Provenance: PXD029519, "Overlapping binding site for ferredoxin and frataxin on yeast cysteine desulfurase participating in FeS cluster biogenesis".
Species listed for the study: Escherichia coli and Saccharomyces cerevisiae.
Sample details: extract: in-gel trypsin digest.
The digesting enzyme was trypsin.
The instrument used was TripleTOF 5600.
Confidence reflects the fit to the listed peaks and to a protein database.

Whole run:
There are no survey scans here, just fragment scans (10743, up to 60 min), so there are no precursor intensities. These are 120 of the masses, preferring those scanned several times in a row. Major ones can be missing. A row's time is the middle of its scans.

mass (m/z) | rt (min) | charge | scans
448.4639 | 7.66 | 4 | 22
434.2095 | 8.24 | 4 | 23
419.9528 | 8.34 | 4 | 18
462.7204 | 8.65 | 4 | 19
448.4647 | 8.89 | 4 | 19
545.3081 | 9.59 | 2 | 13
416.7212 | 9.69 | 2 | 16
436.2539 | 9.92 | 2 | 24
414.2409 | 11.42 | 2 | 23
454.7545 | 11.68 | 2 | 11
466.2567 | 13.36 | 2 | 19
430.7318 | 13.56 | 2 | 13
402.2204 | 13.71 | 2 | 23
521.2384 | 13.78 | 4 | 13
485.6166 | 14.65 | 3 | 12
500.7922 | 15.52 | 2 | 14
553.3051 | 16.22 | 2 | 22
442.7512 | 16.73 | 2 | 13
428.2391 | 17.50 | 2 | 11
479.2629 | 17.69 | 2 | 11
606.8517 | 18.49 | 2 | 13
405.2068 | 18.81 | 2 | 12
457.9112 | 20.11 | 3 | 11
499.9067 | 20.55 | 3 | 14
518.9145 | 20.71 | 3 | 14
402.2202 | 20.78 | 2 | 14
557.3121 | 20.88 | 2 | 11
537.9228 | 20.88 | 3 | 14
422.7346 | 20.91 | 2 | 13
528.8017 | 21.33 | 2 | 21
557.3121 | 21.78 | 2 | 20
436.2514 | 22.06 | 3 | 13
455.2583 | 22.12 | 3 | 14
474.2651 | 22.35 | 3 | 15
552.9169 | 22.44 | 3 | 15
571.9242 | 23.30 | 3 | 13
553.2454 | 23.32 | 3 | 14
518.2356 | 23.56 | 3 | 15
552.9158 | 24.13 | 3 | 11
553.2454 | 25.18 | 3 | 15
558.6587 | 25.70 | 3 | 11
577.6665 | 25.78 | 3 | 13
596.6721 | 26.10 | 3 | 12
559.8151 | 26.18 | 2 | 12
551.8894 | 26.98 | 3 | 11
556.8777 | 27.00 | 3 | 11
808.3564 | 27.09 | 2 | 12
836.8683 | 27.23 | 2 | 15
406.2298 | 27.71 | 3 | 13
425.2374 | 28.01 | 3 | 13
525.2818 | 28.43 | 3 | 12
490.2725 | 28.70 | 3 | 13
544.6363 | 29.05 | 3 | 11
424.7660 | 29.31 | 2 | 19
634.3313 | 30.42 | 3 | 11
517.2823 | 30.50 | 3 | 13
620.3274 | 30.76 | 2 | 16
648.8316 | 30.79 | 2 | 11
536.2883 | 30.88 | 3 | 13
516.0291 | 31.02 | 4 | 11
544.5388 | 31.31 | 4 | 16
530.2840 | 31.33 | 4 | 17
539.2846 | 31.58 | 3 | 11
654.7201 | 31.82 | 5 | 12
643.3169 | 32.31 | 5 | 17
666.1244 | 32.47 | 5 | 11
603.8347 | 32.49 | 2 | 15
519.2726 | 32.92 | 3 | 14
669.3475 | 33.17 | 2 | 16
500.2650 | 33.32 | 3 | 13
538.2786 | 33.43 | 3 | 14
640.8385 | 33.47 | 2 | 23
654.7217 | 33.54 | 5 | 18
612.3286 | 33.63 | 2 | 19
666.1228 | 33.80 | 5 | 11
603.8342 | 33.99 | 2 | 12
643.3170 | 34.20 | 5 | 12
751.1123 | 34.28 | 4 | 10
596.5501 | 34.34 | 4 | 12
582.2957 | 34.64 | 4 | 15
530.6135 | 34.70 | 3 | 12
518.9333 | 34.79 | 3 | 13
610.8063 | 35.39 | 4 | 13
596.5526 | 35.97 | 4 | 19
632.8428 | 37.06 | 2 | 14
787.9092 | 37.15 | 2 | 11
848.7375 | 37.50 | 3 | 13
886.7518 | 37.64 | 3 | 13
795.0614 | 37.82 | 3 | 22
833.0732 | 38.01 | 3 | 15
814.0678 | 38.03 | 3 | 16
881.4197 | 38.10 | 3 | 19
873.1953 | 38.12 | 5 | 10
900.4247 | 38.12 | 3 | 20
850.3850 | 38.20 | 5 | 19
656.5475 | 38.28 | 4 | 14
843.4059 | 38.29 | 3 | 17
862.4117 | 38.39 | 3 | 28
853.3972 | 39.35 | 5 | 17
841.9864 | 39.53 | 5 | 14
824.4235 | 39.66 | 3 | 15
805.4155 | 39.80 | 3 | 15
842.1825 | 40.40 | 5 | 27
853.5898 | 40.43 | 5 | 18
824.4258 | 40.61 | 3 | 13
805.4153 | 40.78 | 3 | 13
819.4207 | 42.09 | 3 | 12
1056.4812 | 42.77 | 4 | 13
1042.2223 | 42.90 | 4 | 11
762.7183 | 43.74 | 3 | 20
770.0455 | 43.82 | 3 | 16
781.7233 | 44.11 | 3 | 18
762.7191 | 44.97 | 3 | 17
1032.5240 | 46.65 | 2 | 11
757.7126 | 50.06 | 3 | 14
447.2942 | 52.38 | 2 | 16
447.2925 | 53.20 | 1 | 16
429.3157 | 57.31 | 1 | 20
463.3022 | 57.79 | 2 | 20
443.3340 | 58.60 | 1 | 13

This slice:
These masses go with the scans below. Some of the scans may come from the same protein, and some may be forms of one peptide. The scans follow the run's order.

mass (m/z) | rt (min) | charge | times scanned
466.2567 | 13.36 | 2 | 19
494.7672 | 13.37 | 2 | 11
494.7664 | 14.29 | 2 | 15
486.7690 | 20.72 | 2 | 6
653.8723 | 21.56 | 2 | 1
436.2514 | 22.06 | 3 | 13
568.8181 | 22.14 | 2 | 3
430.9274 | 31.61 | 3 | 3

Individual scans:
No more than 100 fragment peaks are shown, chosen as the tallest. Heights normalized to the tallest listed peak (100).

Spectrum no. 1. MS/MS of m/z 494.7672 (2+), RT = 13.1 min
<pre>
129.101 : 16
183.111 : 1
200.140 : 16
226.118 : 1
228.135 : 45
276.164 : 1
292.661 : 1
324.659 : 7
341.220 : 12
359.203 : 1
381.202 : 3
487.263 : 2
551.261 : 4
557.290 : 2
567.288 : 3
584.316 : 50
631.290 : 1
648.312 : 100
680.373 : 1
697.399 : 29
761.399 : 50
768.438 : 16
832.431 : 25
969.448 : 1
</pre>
Candidate peptides: {"[+57.0215]-VALPQM[+15.9949]TR": "85%", "another sequence or form": "15%"}
Protein: Adrenodoxin homolog, mitochondrial (YAH1, Q12184)
Peak labels: 648.31 y5; 761.40 y6; 584.32 y5-64; 228.14 b2; 697.40 y6-64; 832.43 y7; 200.14 a2; 129.10 a1; 768.44 y7-64; 341.22 b3; 324.66 y5^2; 551.26 y4; 381.20 y6^2; 487.26 y4-64; 226.12 internal PQ; 631.29 y5-17; 359.20 y3-64; 276.16 y2; 292.66 y5-64^2

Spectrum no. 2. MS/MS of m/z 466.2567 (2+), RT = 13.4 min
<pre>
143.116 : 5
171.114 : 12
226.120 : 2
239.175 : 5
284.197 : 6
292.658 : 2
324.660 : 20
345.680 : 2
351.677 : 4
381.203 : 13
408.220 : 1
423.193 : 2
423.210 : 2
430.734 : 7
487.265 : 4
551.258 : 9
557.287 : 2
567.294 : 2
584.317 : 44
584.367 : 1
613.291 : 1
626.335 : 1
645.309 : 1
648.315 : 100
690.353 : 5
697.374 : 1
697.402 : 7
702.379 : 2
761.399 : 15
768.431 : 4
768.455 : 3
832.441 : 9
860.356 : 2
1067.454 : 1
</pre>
Relative to scan 1, the neutral mass is about 57.02 Da lighter. Recurring here: scan 1's y4, y5, y5^2, y6, y6^2 and y7. Shifted by that mass: that scan's b2 to 171.11, b3 to 284.20.
Candidate peptides: {"VALPQM[+15.9949]TR": "99%"}
Protein: Adrenodoxin homolog, mitochondrial (YAH1, Q12184)
Peak labels: 648.32 y5; 584.32 y5-64; 324.66 y5^2; 761.40 y6; 381.20 y6^2; 171.11 b2; 832.44 y7; 551.26 y4; 697.40 y6-64; 284.20 b3; 143.12 a2; 487.27 y4-64; 423.21 y3; 226.12 internal PQ

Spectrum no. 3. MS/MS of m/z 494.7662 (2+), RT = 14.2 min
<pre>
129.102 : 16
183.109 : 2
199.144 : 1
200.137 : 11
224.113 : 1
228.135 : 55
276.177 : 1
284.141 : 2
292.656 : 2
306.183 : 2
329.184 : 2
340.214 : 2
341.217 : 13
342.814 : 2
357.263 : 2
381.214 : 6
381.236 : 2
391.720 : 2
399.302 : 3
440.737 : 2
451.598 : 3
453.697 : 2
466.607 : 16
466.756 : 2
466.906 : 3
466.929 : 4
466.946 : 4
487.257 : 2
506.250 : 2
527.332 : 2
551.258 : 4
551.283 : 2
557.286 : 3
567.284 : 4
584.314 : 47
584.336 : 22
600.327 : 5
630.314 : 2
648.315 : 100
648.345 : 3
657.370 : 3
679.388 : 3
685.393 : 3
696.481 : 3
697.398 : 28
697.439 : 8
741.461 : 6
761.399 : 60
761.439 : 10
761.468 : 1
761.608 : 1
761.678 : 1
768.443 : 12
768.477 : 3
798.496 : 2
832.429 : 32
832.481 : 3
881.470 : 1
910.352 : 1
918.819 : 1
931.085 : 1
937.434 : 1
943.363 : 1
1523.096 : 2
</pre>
The same precursor as scan 1. The peaks in common include scan 1's b2, b3, y4, y5, y6 and y7.
Candidate peptides: {"[+57.0215]-VALPQM[+15.9949]TR": "85%", "another sequence or form": "15%"}
Protein: Adrenodoxin homolog, mitochondrial (YAH1, Q12184)
Peak labels: 648.32 y5; 761.40 y6; 228.14 b2; 584.31 y5-64; 832.43 y7; 697.40 y6-64; 129.10 a1; 341.22 b3; 200.14 a2; 551.26 y4; 630.31 y5-18

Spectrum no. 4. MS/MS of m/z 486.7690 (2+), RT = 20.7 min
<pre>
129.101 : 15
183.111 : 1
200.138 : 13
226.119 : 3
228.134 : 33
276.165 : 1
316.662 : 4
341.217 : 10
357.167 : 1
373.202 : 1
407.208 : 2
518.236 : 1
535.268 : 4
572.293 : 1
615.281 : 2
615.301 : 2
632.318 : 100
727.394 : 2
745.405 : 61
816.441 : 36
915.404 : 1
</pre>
Relative to scan 3, the neutral mass is about 15.99 Da lighter. The peaks in common include that scan's b2 and b3. Shifted by that mass: scan 3's y4 to 535.27, y5 to 632.32, y6 to 745.41, y7 to 816.44.
Candidate peptides: {"[+57.0215]-VALPQMTR": "85%", "another sequence or form": "15%"}
Protein: Adrenodoxin homolog, mitochondrial (YAH1, Q12184)
Peak labels: 632.32 y5; 745.41 y6; 816.44 y7; 228.13 b2; 129.10 a1; 200.14 a2; 341.22 b3; 316.66 y5^2; 535.27 y4; 226.12 internal PQ; 615.30 y5-17; 727.39 y6-18; 407.21 y3; 373.20 y6^2; 518.24 y4-17; 276.17 y2

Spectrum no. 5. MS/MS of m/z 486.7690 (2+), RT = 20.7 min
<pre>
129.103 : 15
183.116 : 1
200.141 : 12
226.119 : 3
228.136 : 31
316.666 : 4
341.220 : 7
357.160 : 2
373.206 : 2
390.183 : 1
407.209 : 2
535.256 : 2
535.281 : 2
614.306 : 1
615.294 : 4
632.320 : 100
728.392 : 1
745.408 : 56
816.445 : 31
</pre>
Same precursor as scan 4 and at about the same time. The peaks in common include that scan's b2, b3, y3, y5, y5^2, y6, y6^2 and y7.
Candidate peptides: {"[+57.0215]-VALPQMTR": "85%", "another sequence or form": "15%"}
Protein: Adrenodoxin homolog, mitochondrial (YAH1, Q12184)
Peak labels: 632.32 y5; 745.41 y6; 816.45 y7; 228.14 b2; 129.10 a1; 200.14 a2; 341.22 b3; 615.29 y5-17; 316.67 y5^2; 226.12 internal PQ; 407.21 y3; 373.21 y6^2; 357.16 internal PQM; 614.31 y5-18; 390.18 y3-17

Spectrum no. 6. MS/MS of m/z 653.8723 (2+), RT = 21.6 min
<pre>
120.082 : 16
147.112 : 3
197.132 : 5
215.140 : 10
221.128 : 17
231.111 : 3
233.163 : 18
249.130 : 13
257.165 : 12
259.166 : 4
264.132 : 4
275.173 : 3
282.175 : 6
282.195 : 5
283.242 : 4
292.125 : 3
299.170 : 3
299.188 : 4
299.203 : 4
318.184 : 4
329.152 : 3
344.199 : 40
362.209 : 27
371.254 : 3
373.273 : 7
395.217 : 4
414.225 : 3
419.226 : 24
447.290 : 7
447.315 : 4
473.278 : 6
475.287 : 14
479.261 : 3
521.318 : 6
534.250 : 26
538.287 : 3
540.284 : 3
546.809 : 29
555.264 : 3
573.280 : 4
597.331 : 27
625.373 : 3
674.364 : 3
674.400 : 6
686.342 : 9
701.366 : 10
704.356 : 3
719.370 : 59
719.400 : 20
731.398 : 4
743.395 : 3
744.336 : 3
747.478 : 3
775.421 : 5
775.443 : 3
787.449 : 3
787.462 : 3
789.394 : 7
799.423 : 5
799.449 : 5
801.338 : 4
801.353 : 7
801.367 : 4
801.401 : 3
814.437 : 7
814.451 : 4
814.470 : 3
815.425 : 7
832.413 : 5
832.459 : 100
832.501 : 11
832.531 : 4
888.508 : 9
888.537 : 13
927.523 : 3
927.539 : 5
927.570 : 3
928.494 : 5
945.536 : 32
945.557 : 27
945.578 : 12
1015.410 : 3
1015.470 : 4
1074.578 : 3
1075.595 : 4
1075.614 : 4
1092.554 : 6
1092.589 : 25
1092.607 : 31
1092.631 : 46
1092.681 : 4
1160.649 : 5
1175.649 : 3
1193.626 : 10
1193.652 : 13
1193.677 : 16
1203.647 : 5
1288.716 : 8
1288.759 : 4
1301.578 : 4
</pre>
Candidate peptides: {"ITFILK[+57.0215]DGSQK": "70%", "another sequence or form": "30%"}
Protein: Adrenodoxin homolog, mitochondrial (YAH1, Q12184), if the peptide is right
Peak labels: 832.46 y7; 719.37 y6; 344.20 b3-18; 945.54 b8; 1092.61 y9; 546.81 y9^2; 362.21 b3; 597.33 y10^2; 534.25 y5; 419.23 y4; 120.08 imm(F); 475.29 b4; 1193.65 y10; 701.37 y6-18; 215.14 b2; 888.51 b7; 815.43 y7-17; 814.44 y7-18; 473.28 b8^2; 197.13 b2-18; 928.49 y8-17; 1160.65 b10; 1075.60 y9-17; 1074.58 y9-18; 927.52 b8-18; 147.11 y1; 275.17 y2; 538.29 y9-17^2; 1175.65 y10-18

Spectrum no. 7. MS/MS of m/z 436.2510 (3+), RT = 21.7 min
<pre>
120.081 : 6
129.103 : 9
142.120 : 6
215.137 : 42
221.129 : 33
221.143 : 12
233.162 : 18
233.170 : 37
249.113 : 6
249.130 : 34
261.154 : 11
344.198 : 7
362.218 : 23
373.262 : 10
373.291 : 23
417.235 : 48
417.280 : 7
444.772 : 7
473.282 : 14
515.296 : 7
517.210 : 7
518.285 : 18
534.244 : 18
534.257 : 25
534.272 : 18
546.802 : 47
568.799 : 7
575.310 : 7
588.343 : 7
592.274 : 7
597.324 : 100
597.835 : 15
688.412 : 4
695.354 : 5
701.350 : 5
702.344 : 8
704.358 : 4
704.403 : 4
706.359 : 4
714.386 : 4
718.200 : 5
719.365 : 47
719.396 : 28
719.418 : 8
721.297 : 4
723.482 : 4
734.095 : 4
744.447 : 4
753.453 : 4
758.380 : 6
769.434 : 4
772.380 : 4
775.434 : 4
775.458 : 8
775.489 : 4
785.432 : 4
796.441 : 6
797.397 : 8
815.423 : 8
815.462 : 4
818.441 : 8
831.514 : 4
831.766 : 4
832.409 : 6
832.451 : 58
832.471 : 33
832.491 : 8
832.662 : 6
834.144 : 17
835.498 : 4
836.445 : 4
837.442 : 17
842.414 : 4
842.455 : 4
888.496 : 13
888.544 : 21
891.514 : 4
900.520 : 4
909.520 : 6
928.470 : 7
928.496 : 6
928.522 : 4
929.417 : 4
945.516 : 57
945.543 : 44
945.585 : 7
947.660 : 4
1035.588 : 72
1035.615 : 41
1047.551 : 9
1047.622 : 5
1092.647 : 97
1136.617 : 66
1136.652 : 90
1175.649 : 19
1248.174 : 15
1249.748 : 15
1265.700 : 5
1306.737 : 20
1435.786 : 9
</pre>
Candidate peptides: {"ITFILK[+57.0215]DGSQK": "65%", "another sequence or form": "35%"}
Protein: Adrenodoxin homolog, mitochondrial (YAH1, Q12184), if the peptide is right
Peak labels: 597.32 y10^2; 832.45 y7; 719.37 y6; 546.80 y9^2; 945.54 b8; 215.14 b2; 534.26 y5; 1306.74 p; 1175.65 y10-18; 473.28 b8^2; 129.10 y1-18; 815.42 y7-17; 702.34 y6-17; 344.20 b3-18; 120.08 imm(F); 701.35 y6-18; 928.52 b8-17

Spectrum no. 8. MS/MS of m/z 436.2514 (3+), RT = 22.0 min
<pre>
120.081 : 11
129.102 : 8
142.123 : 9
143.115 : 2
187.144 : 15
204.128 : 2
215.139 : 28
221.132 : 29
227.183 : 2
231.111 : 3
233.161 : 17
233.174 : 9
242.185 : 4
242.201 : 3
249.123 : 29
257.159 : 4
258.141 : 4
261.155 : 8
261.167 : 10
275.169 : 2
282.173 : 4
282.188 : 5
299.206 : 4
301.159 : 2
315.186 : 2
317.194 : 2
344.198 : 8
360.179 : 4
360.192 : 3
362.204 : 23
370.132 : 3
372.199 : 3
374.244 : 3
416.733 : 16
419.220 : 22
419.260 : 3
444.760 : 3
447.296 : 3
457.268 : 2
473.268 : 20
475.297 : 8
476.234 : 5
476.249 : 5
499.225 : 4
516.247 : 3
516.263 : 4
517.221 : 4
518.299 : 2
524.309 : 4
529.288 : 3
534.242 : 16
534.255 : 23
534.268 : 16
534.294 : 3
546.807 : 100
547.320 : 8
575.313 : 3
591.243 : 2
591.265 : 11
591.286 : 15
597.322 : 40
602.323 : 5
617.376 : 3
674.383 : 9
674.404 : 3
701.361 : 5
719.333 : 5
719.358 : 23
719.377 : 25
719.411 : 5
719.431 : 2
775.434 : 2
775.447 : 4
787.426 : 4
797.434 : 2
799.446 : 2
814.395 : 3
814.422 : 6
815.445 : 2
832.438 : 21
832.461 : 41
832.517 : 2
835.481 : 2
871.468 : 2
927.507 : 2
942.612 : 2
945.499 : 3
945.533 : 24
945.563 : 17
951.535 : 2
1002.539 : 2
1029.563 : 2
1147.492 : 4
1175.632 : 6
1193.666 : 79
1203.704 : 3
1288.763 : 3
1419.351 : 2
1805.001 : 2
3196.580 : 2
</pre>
Candidate peptides: {"ITFILK[+57.0215]DGSQK": "75%", "another sequence or form": "25%"}
Protein: Adrenodoxin homolog, mitochondrial (YAH1, Q12184), if the peptide is right
Peak labels: 546.81 y9^2; 1193.67 y10; 832.46 y7; 597.32 y10^2; 249.12 internal TF; 215.14 b2; 719.38 y6; 945.53 b8; 362.20 b3; 534.26 y5; 419.22 y4; 473.27 b8^2; 416.73 y7^2; 187.14 a2; 120.08 imm(F); 344.20 b3-18; 475.30 b4; 129.10 y1-18; 1175.63 y10-18; 701.36 y6-18; 299.21 internal LK[+57.0215]; 258.14 y2-17; 517.22 y5-17; 257.16 y2-18; 447.30 a4; 231.11 internal TF-18; 374.24 internal FIL; 444.76 b7^2; 516.25 y5-18; 360.19 y6^2; 275.17 y2

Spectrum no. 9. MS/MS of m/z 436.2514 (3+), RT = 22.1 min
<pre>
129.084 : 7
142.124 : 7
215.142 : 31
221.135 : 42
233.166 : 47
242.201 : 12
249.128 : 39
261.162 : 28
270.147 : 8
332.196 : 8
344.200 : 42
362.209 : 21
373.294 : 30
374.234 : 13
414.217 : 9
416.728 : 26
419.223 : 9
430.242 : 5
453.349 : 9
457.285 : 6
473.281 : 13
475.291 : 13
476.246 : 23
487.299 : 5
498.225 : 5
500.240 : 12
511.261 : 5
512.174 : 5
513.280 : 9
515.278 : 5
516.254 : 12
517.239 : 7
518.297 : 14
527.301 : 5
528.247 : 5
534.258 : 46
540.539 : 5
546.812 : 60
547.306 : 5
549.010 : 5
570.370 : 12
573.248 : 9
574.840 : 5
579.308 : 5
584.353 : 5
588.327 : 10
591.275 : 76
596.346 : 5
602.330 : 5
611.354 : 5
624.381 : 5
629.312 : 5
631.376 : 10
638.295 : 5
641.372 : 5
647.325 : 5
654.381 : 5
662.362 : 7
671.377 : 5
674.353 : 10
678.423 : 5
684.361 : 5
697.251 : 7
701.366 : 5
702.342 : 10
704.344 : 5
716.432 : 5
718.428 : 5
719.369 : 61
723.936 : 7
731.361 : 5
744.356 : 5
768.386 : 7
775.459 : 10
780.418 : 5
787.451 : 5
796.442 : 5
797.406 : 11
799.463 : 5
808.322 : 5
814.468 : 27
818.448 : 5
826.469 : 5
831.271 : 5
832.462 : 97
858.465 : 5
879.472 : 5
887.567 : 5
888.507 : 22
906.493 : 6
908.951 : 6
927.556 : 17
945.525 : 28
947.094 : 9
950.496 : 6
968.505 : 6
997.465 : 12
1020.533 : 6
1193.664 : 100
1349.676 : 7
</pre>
Candidate peptides: no peptide assigned

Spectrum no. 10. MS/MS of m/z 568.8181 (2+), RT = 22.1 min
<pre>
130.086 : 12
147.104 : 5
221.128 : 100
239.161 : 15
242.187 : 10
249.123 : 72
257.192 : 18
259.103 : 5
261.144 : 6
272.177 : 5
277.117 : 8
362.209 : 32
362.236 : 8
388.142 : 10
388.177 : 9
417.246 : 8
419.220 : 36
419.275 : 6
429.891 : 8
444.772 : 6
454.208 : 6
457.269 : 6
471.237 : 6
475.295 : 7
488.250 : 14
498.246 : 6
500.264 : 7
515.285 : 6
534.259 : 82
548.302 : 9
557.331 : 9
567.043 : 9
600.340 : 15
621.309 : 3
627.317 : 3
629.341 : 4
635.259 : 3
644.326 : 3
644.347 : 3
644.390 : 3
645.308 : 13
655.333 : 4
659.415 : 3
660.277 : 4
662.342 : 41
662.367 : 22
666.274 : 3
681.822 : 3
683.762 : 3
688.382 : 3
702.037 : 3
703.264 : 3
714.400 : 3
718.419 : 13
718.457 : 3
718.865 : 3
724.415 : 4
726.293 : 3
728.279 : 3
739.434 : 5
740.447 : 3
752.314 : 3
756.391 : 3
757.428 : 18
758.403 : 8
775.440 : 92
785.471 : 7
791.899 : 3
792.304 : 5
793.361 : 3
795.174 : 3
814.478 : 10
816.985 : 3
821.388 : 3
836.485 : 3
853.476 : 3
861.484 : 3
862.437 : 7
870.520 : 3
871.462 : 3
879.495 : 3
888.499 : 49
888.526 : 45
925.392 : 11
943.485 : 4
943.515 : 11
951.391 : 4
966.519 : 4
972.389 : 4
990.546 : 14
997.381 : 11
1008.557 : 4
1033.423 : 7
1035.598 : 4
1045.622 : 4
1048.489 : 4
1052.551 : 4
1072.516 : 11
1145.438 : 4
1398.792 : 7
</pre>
Candidate peptides: {"TFILKDGSQK": "99%"}
Protein: Adrenodoxin homolog, mitochondrial (YAH1, Q12184)
Peak labels: 221.13 a2; 775.44 b7; 534.26 y5; 249.12 b2; 888.53 y8; 662.34 y6; 419.22 y4; 362.21 b3; 757.43 b7-18; 990.55 b9; 718.42 b6; 645.31 y6-17; 130.09 y1-17; 242.19 internal LK; 758.40 b7-17; 475.30 b4; 444.77 y8^2; 1035.60 y9; 870.52 y8-18; 644.33 y6-18

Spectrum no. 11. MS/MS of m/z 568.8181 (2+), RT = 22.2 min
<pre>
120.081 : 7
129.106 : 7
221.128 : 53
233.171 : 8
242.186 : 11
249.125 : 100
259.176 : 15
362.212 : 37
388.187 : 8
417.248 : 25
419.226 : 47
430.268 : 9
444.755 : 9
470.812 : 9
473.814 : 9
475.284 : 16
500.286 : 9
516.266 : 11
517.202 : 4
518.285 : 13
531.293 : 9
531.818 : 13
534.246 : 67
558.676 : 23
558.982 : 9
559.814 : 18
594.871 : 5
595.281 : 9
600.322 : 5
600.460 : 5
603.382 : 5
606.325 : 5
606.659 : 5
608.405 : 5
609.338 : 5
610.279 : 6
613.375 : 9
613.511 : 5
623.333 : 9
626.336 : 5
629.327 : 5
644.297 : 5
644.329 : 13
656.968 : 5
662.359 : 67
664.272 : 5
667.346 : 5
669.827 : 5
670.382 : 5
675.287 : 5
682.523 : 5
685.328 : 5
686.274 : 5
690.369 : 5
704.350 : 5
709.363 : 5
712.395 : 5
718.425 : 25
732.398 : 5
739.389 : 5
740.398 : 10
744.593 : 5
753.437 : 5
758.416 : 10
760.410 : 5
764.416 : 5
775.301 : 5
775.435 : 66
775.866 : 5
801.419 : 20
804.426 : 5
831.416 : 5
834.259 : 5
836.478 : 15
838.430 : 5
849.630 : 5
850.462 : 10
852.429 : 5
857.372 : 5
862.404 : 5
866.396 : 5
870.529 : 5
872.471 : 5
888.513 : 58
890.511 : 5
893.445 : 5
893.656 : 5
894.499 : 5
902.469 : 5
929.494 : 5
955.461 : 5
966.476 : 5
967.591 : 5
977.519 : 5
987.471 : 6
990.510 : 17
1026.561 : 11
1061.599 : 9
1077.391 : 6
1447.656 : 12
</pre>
The same precursor as scan 10 and at about the same time. Recurring here: that scan's b2, b3, b4, b6, b7, y4, y5 and y8.
Candidate peptides: {"TFILKDGSQK": "99%"}
Protein: Adrenodoxin homolog, mitochondrial (YAH1, Q12184)
Peak labels: 249.13 b2; 534.25 y5; 662.36 y6; 775.44 b7; 888.51 y8; 221.13 a2; 419.23 y4; 362.21 b3; 718.43 b6; 559.81 p-18^2; 990.51 b9; 475.28 b4; 518.29 y9^2; 644.33 y6-18; 242.19 internal LK; 758.42 b7-17; 444.76 y8^2; 120.08 imm(F); 603.38 b5

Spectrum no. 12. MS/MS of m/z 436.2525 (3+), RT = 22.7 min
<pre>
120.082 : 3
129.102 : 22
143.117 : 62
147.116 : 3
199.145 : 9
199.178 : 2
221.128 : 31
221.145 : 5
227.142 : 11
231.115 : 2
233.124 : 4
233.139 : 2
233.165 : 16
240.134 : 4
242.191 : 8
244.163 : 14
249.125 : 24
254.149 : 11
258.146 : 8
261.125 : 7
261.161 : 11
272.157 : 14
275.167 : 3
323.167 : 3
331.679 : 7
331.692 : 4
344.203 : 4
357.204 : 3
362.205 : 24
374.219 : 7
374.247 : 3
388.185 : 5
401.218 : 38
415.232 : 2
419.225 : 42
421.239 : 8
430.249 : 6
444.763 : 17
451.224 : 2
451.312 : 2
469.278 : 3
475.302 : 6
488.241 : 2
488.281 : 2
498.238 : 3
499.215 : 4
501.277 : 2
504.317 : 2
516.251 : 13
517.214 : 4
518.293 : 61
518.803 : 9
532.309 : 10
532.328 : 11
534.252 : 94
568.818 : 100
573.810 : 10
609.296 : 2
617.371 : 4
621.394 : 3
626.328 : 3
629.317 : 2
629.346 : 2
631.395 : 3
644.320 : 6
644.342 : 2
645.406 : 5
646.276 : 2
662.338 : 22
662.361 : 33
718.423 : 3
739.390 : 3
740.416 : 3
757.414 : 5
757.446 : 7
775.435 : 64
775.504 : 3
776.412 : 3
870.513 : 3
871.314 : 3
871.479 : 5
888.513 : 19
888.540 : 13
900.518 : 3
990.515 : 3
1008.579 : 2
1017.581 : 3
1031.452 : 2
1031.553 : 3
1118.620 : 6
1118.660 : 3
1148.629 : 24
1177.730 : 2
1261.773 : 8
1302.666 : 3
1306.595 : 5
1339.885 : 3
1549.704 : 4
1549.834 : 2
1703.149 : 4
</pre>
Compared with scan 10, this peptide measures about 170.11 Da heavier. The peaks in common include that scan's y5 and y6. Moved by the same mass: that scan's b4 to 645.41 (b5 here), b6 to 888.51 (b7 here).
Candidate peptides: {"[+57.0215]-ITFILKDGSQK": "85%", "another sequence or form": "15%"}
Protein: Adrenodoxin homolog, mitochondrial (YAH1, Q12184)
Peak labels: 568.82 y10^2; 534.25 y5; 775.44 y7; 143.12 a1; 518.29 y9^2; 419.23 b3; 401.22 b3-18; 221.13 internal TF-28; 249.13 internal TF; 362.21 y3; 129.10 y1-18; 662.34 y6; 888.51 b7; 444.76 b7^2; 233.17 internal FI-28; 272.16 b2; 244.16 a2; 516.25 y5-18; 254.15 b2-18; 261.16 internal FI; 532.31 b4; 258.15 y2-17; 331.68 y6^2; 1118.62 y10-18; 430.25 p-18^3; 871.48 b7-17; 757.41 y7-18; 645.41 b5; 870.51 b7-18; 1017.58 y9-18; 275.17 y2; 120.08 imm(F); 323.17 y6-17^2; 644.34 y6-18; 504.32 a4

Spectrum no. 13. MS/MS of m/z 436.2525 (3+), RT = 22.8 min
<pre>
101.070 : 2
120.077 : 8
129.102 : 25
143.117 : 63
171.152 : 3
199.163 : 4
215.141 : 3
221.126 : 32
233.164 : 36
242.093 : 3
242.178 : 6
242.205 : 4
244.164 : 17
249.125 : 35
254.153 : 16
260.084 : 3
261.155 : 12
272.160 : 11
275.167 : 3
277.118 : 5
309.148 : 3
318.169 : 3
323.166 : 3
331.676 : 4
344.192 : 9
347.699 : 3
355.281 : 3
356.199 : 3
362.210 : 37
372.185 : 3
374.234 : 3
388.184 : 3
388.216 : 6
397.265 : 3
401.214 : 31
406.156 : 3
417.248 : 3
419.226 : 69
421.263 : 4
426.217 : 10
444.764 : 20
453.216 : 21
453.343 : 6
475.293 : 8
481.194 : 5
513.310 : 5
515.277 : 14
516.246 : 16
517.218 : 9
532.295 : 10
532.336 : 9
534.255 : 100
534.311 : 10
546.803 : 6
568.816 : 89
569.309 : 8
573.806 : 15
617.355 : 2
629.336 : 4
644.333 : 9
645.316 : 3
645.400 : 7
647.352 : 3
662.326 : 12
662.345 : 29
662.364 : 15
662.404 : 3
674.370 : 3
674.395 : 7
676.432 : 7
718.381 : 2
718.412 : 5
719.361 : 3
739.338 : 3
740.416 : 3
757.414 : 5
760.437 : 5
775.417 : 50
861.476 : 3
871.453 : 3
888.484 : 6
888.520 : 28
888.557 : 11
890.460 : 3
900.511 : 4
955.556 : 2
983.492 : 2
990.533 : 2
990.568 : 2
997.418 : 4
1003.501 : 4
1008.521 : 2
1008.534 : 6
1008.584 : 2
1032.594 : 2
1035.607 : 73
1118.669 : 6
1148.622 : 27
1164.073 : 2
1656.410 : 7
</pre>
Same precursor as scan 12 and at about the same time. Shared peaks include scan 12's b7^2, y2, y3, y5, y6, y6^2, y7 and y10^2.
Candidate peptides: {"[+57.0215]-ITFILKDGSQK": "75%", "another sequence or form": "25%"}
Protein: Adrenodoxin homolog, mitochondrial (YAH1, Q12184), if the peptide is right
Peak labels: 534.26 y5; 568.82 y10^2; 419.23 b3; 143.12 a1; 775.42 y7; 362.21 y3; 249.13 internal TF; 221.13 internal TF-28; 401.21 b3-18; 662.35 y6; 888.52 b7; 129.10 y1-18; 444.76 b7^2; 244.16 a2; 516.25 y5-18; 254.15 b2-18; 272.16 b2; 644.33 y6-18; 517.22 y5-17; 344.19 y3-18; 475.29 internal TFIL; 645.40 b5; 388.22 y7^2; 757.41 y7-18; 331.68 y6^2; 388.18 internal KDGS; 323.17 y6-17^2; 275.17 y2; 645.32 y6-17; 101.07 imm(Q)

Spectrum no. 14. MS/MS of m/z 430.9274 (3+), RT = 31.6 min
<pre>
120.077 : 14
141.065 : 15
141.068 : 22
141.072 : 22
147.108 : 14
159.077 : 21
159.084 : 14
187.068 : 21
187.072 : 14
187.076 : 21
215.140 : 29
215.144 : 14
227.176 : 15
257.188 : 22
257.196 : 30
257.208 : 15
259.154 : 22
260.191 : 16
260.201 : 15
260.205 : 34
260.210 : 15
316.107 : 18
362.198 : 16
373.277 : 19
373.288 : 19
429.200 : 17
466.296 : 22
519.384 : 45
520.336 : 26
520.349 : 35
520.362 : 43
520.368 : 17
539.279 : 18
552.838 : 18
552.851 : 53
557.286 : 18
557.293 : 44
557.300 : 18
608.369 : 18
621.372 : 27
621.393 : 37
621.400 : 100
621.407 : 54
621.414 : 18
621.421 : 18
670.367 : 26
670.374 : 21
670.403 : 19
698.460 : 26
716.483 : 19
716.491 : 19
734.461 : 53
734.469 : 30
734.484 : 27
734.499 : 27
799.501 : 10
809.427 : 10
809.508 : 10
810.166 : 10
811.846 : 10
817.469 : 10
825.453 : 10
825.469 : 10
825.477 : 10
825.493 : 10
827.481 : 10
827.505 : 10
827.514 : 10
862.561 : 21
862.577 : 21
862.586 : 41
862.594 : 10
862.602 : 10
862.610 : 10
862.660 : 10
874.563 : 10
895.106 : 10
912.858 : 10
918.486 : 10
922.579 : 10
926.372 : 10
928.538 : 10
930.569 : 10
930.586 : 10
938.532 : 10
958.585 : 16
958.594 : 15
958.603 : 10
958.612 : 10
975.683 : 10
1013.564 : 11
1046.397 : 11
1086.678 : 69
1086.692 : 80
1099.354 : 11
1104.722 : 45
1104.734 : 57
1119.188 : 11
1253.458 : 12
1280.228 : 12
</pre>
Candidate peptides: {"GEELKITFILK": "99%"}
Protein: Adrenodoxin homolog, mitochondrial (YAH1, Q12184)
Peak labels: 621.40 y5; 1086.69 y9-18; 552.85 y9^2; 1104.72 y9; 557.29 b5; 520.35 y4; 734.48 y6; 670.37 b6; 862.58 y7; 159.08 a2; 716.48 y6-18; 373.28 y3; 608.37 y10-18^2; 539.28 b5-18; 429.20 b4; 260.20 y2; 187.07 b2; 1013.56 b9-18; 918.49 b8

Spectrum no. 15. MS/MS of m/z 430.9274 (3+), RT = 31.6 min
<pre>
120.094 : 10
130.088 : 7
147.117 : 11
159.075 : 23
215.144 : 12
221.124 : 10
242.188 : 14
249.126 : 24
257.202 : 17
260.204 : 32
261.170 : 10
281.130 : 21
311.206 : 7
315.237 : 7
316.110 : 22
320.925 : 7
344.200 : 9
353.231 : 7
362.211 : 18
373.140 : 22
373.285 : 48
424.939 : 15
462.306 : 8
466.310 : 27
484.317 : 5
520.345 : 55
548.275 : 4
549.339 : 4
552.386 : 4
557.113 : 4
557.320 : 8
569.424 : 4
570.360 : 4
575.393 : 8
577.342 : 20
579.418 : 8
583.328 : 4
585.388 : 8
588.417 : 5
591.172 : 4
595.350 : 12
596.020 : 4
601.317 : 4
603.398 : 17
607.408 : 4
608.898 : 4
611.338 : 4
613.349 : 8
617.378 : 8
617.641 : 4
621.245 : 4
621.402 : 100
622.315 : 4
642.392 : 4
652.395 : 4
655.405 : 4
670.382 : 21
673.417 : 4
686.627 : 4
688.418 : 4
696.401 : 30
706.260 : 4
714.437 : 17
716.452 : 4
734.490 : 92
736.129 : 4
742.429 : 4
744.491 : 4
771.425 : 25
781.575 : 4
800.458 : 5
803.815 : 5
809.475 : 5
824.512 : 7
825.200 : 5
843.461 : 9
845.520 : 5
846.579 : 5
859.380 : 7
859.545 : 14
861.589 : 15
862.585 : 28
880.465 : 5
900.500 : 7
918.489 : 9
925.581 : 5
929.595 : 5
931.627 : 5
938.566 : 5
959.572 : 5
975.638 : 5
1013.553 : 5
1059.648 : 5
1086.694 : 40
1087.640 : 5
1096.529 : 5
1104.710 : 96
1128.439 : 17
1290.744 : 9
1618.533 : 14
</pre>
Same precursor as scan 14 and at about the same time. The peaks in common include scan 14's b6, b8, y3, y4, y5, y6, y7 and y9.
Candidate peptides: {"GEELKITFILK": "99%"}
Protein: Adrenodoxin homolog, mitochondrial (YAH1, Q12184)
Peak labels: 621.40 y5; 1104.71 y9; 734.49 y6; 520.35 y4; 373.29 y3; 1086.69 y9-18; 862.59 y7; 771.43 b7; 249.13 internal TF; 159.08 a2; 316.11 b3; 670.38 b6; 362.21 internal ITF; 603.40 y5-18; 242.19 y2-18; 918.49 b8; 344.20 internal ITF-18; 617.38 y10^2; 311.21 y5^2; 900.50 b8-18; 130.09 y1-17; 484.32 internal ELKI; 1013.55 b9-18

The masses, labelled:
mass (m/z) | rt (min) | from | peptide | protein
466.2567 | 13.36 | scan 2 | VALPQM[+15.9949]TR | YAH1
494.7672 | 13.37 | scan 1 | [+57.0215]-VALPQM[+15.9949]TR | YAH1
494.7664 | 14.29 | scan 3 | [+57.0215]-VALPQM[+15.9949]TR | YAH1
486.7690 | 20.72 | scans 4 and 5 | [+57.0215]-VALPQMTR | YAH1
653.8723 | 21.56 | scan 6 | ITFILK[+57.0215]DGSQK (uncertain) | YAH1, if the peptide is right
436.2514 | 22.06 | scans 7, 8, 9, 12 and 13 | [+57.0215]-ITFILKDGSQK | YAH1
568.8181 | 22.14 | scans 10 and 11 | TFILKDGSQK | YAH1
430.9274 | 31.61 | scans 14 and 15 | GEELKITFILK | YAH1

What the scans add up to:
- Scans 1, 2, 3, 4, 5, 10, 11, 12, 14 and 15: 4 peptides of Adrenodoxin homolog, mitochondrial (YAH1, Q12184). These scans cover residues 58-73 and 157-164 of its 172 residues. Scans 6, 7, 8 and 13 may belong here too.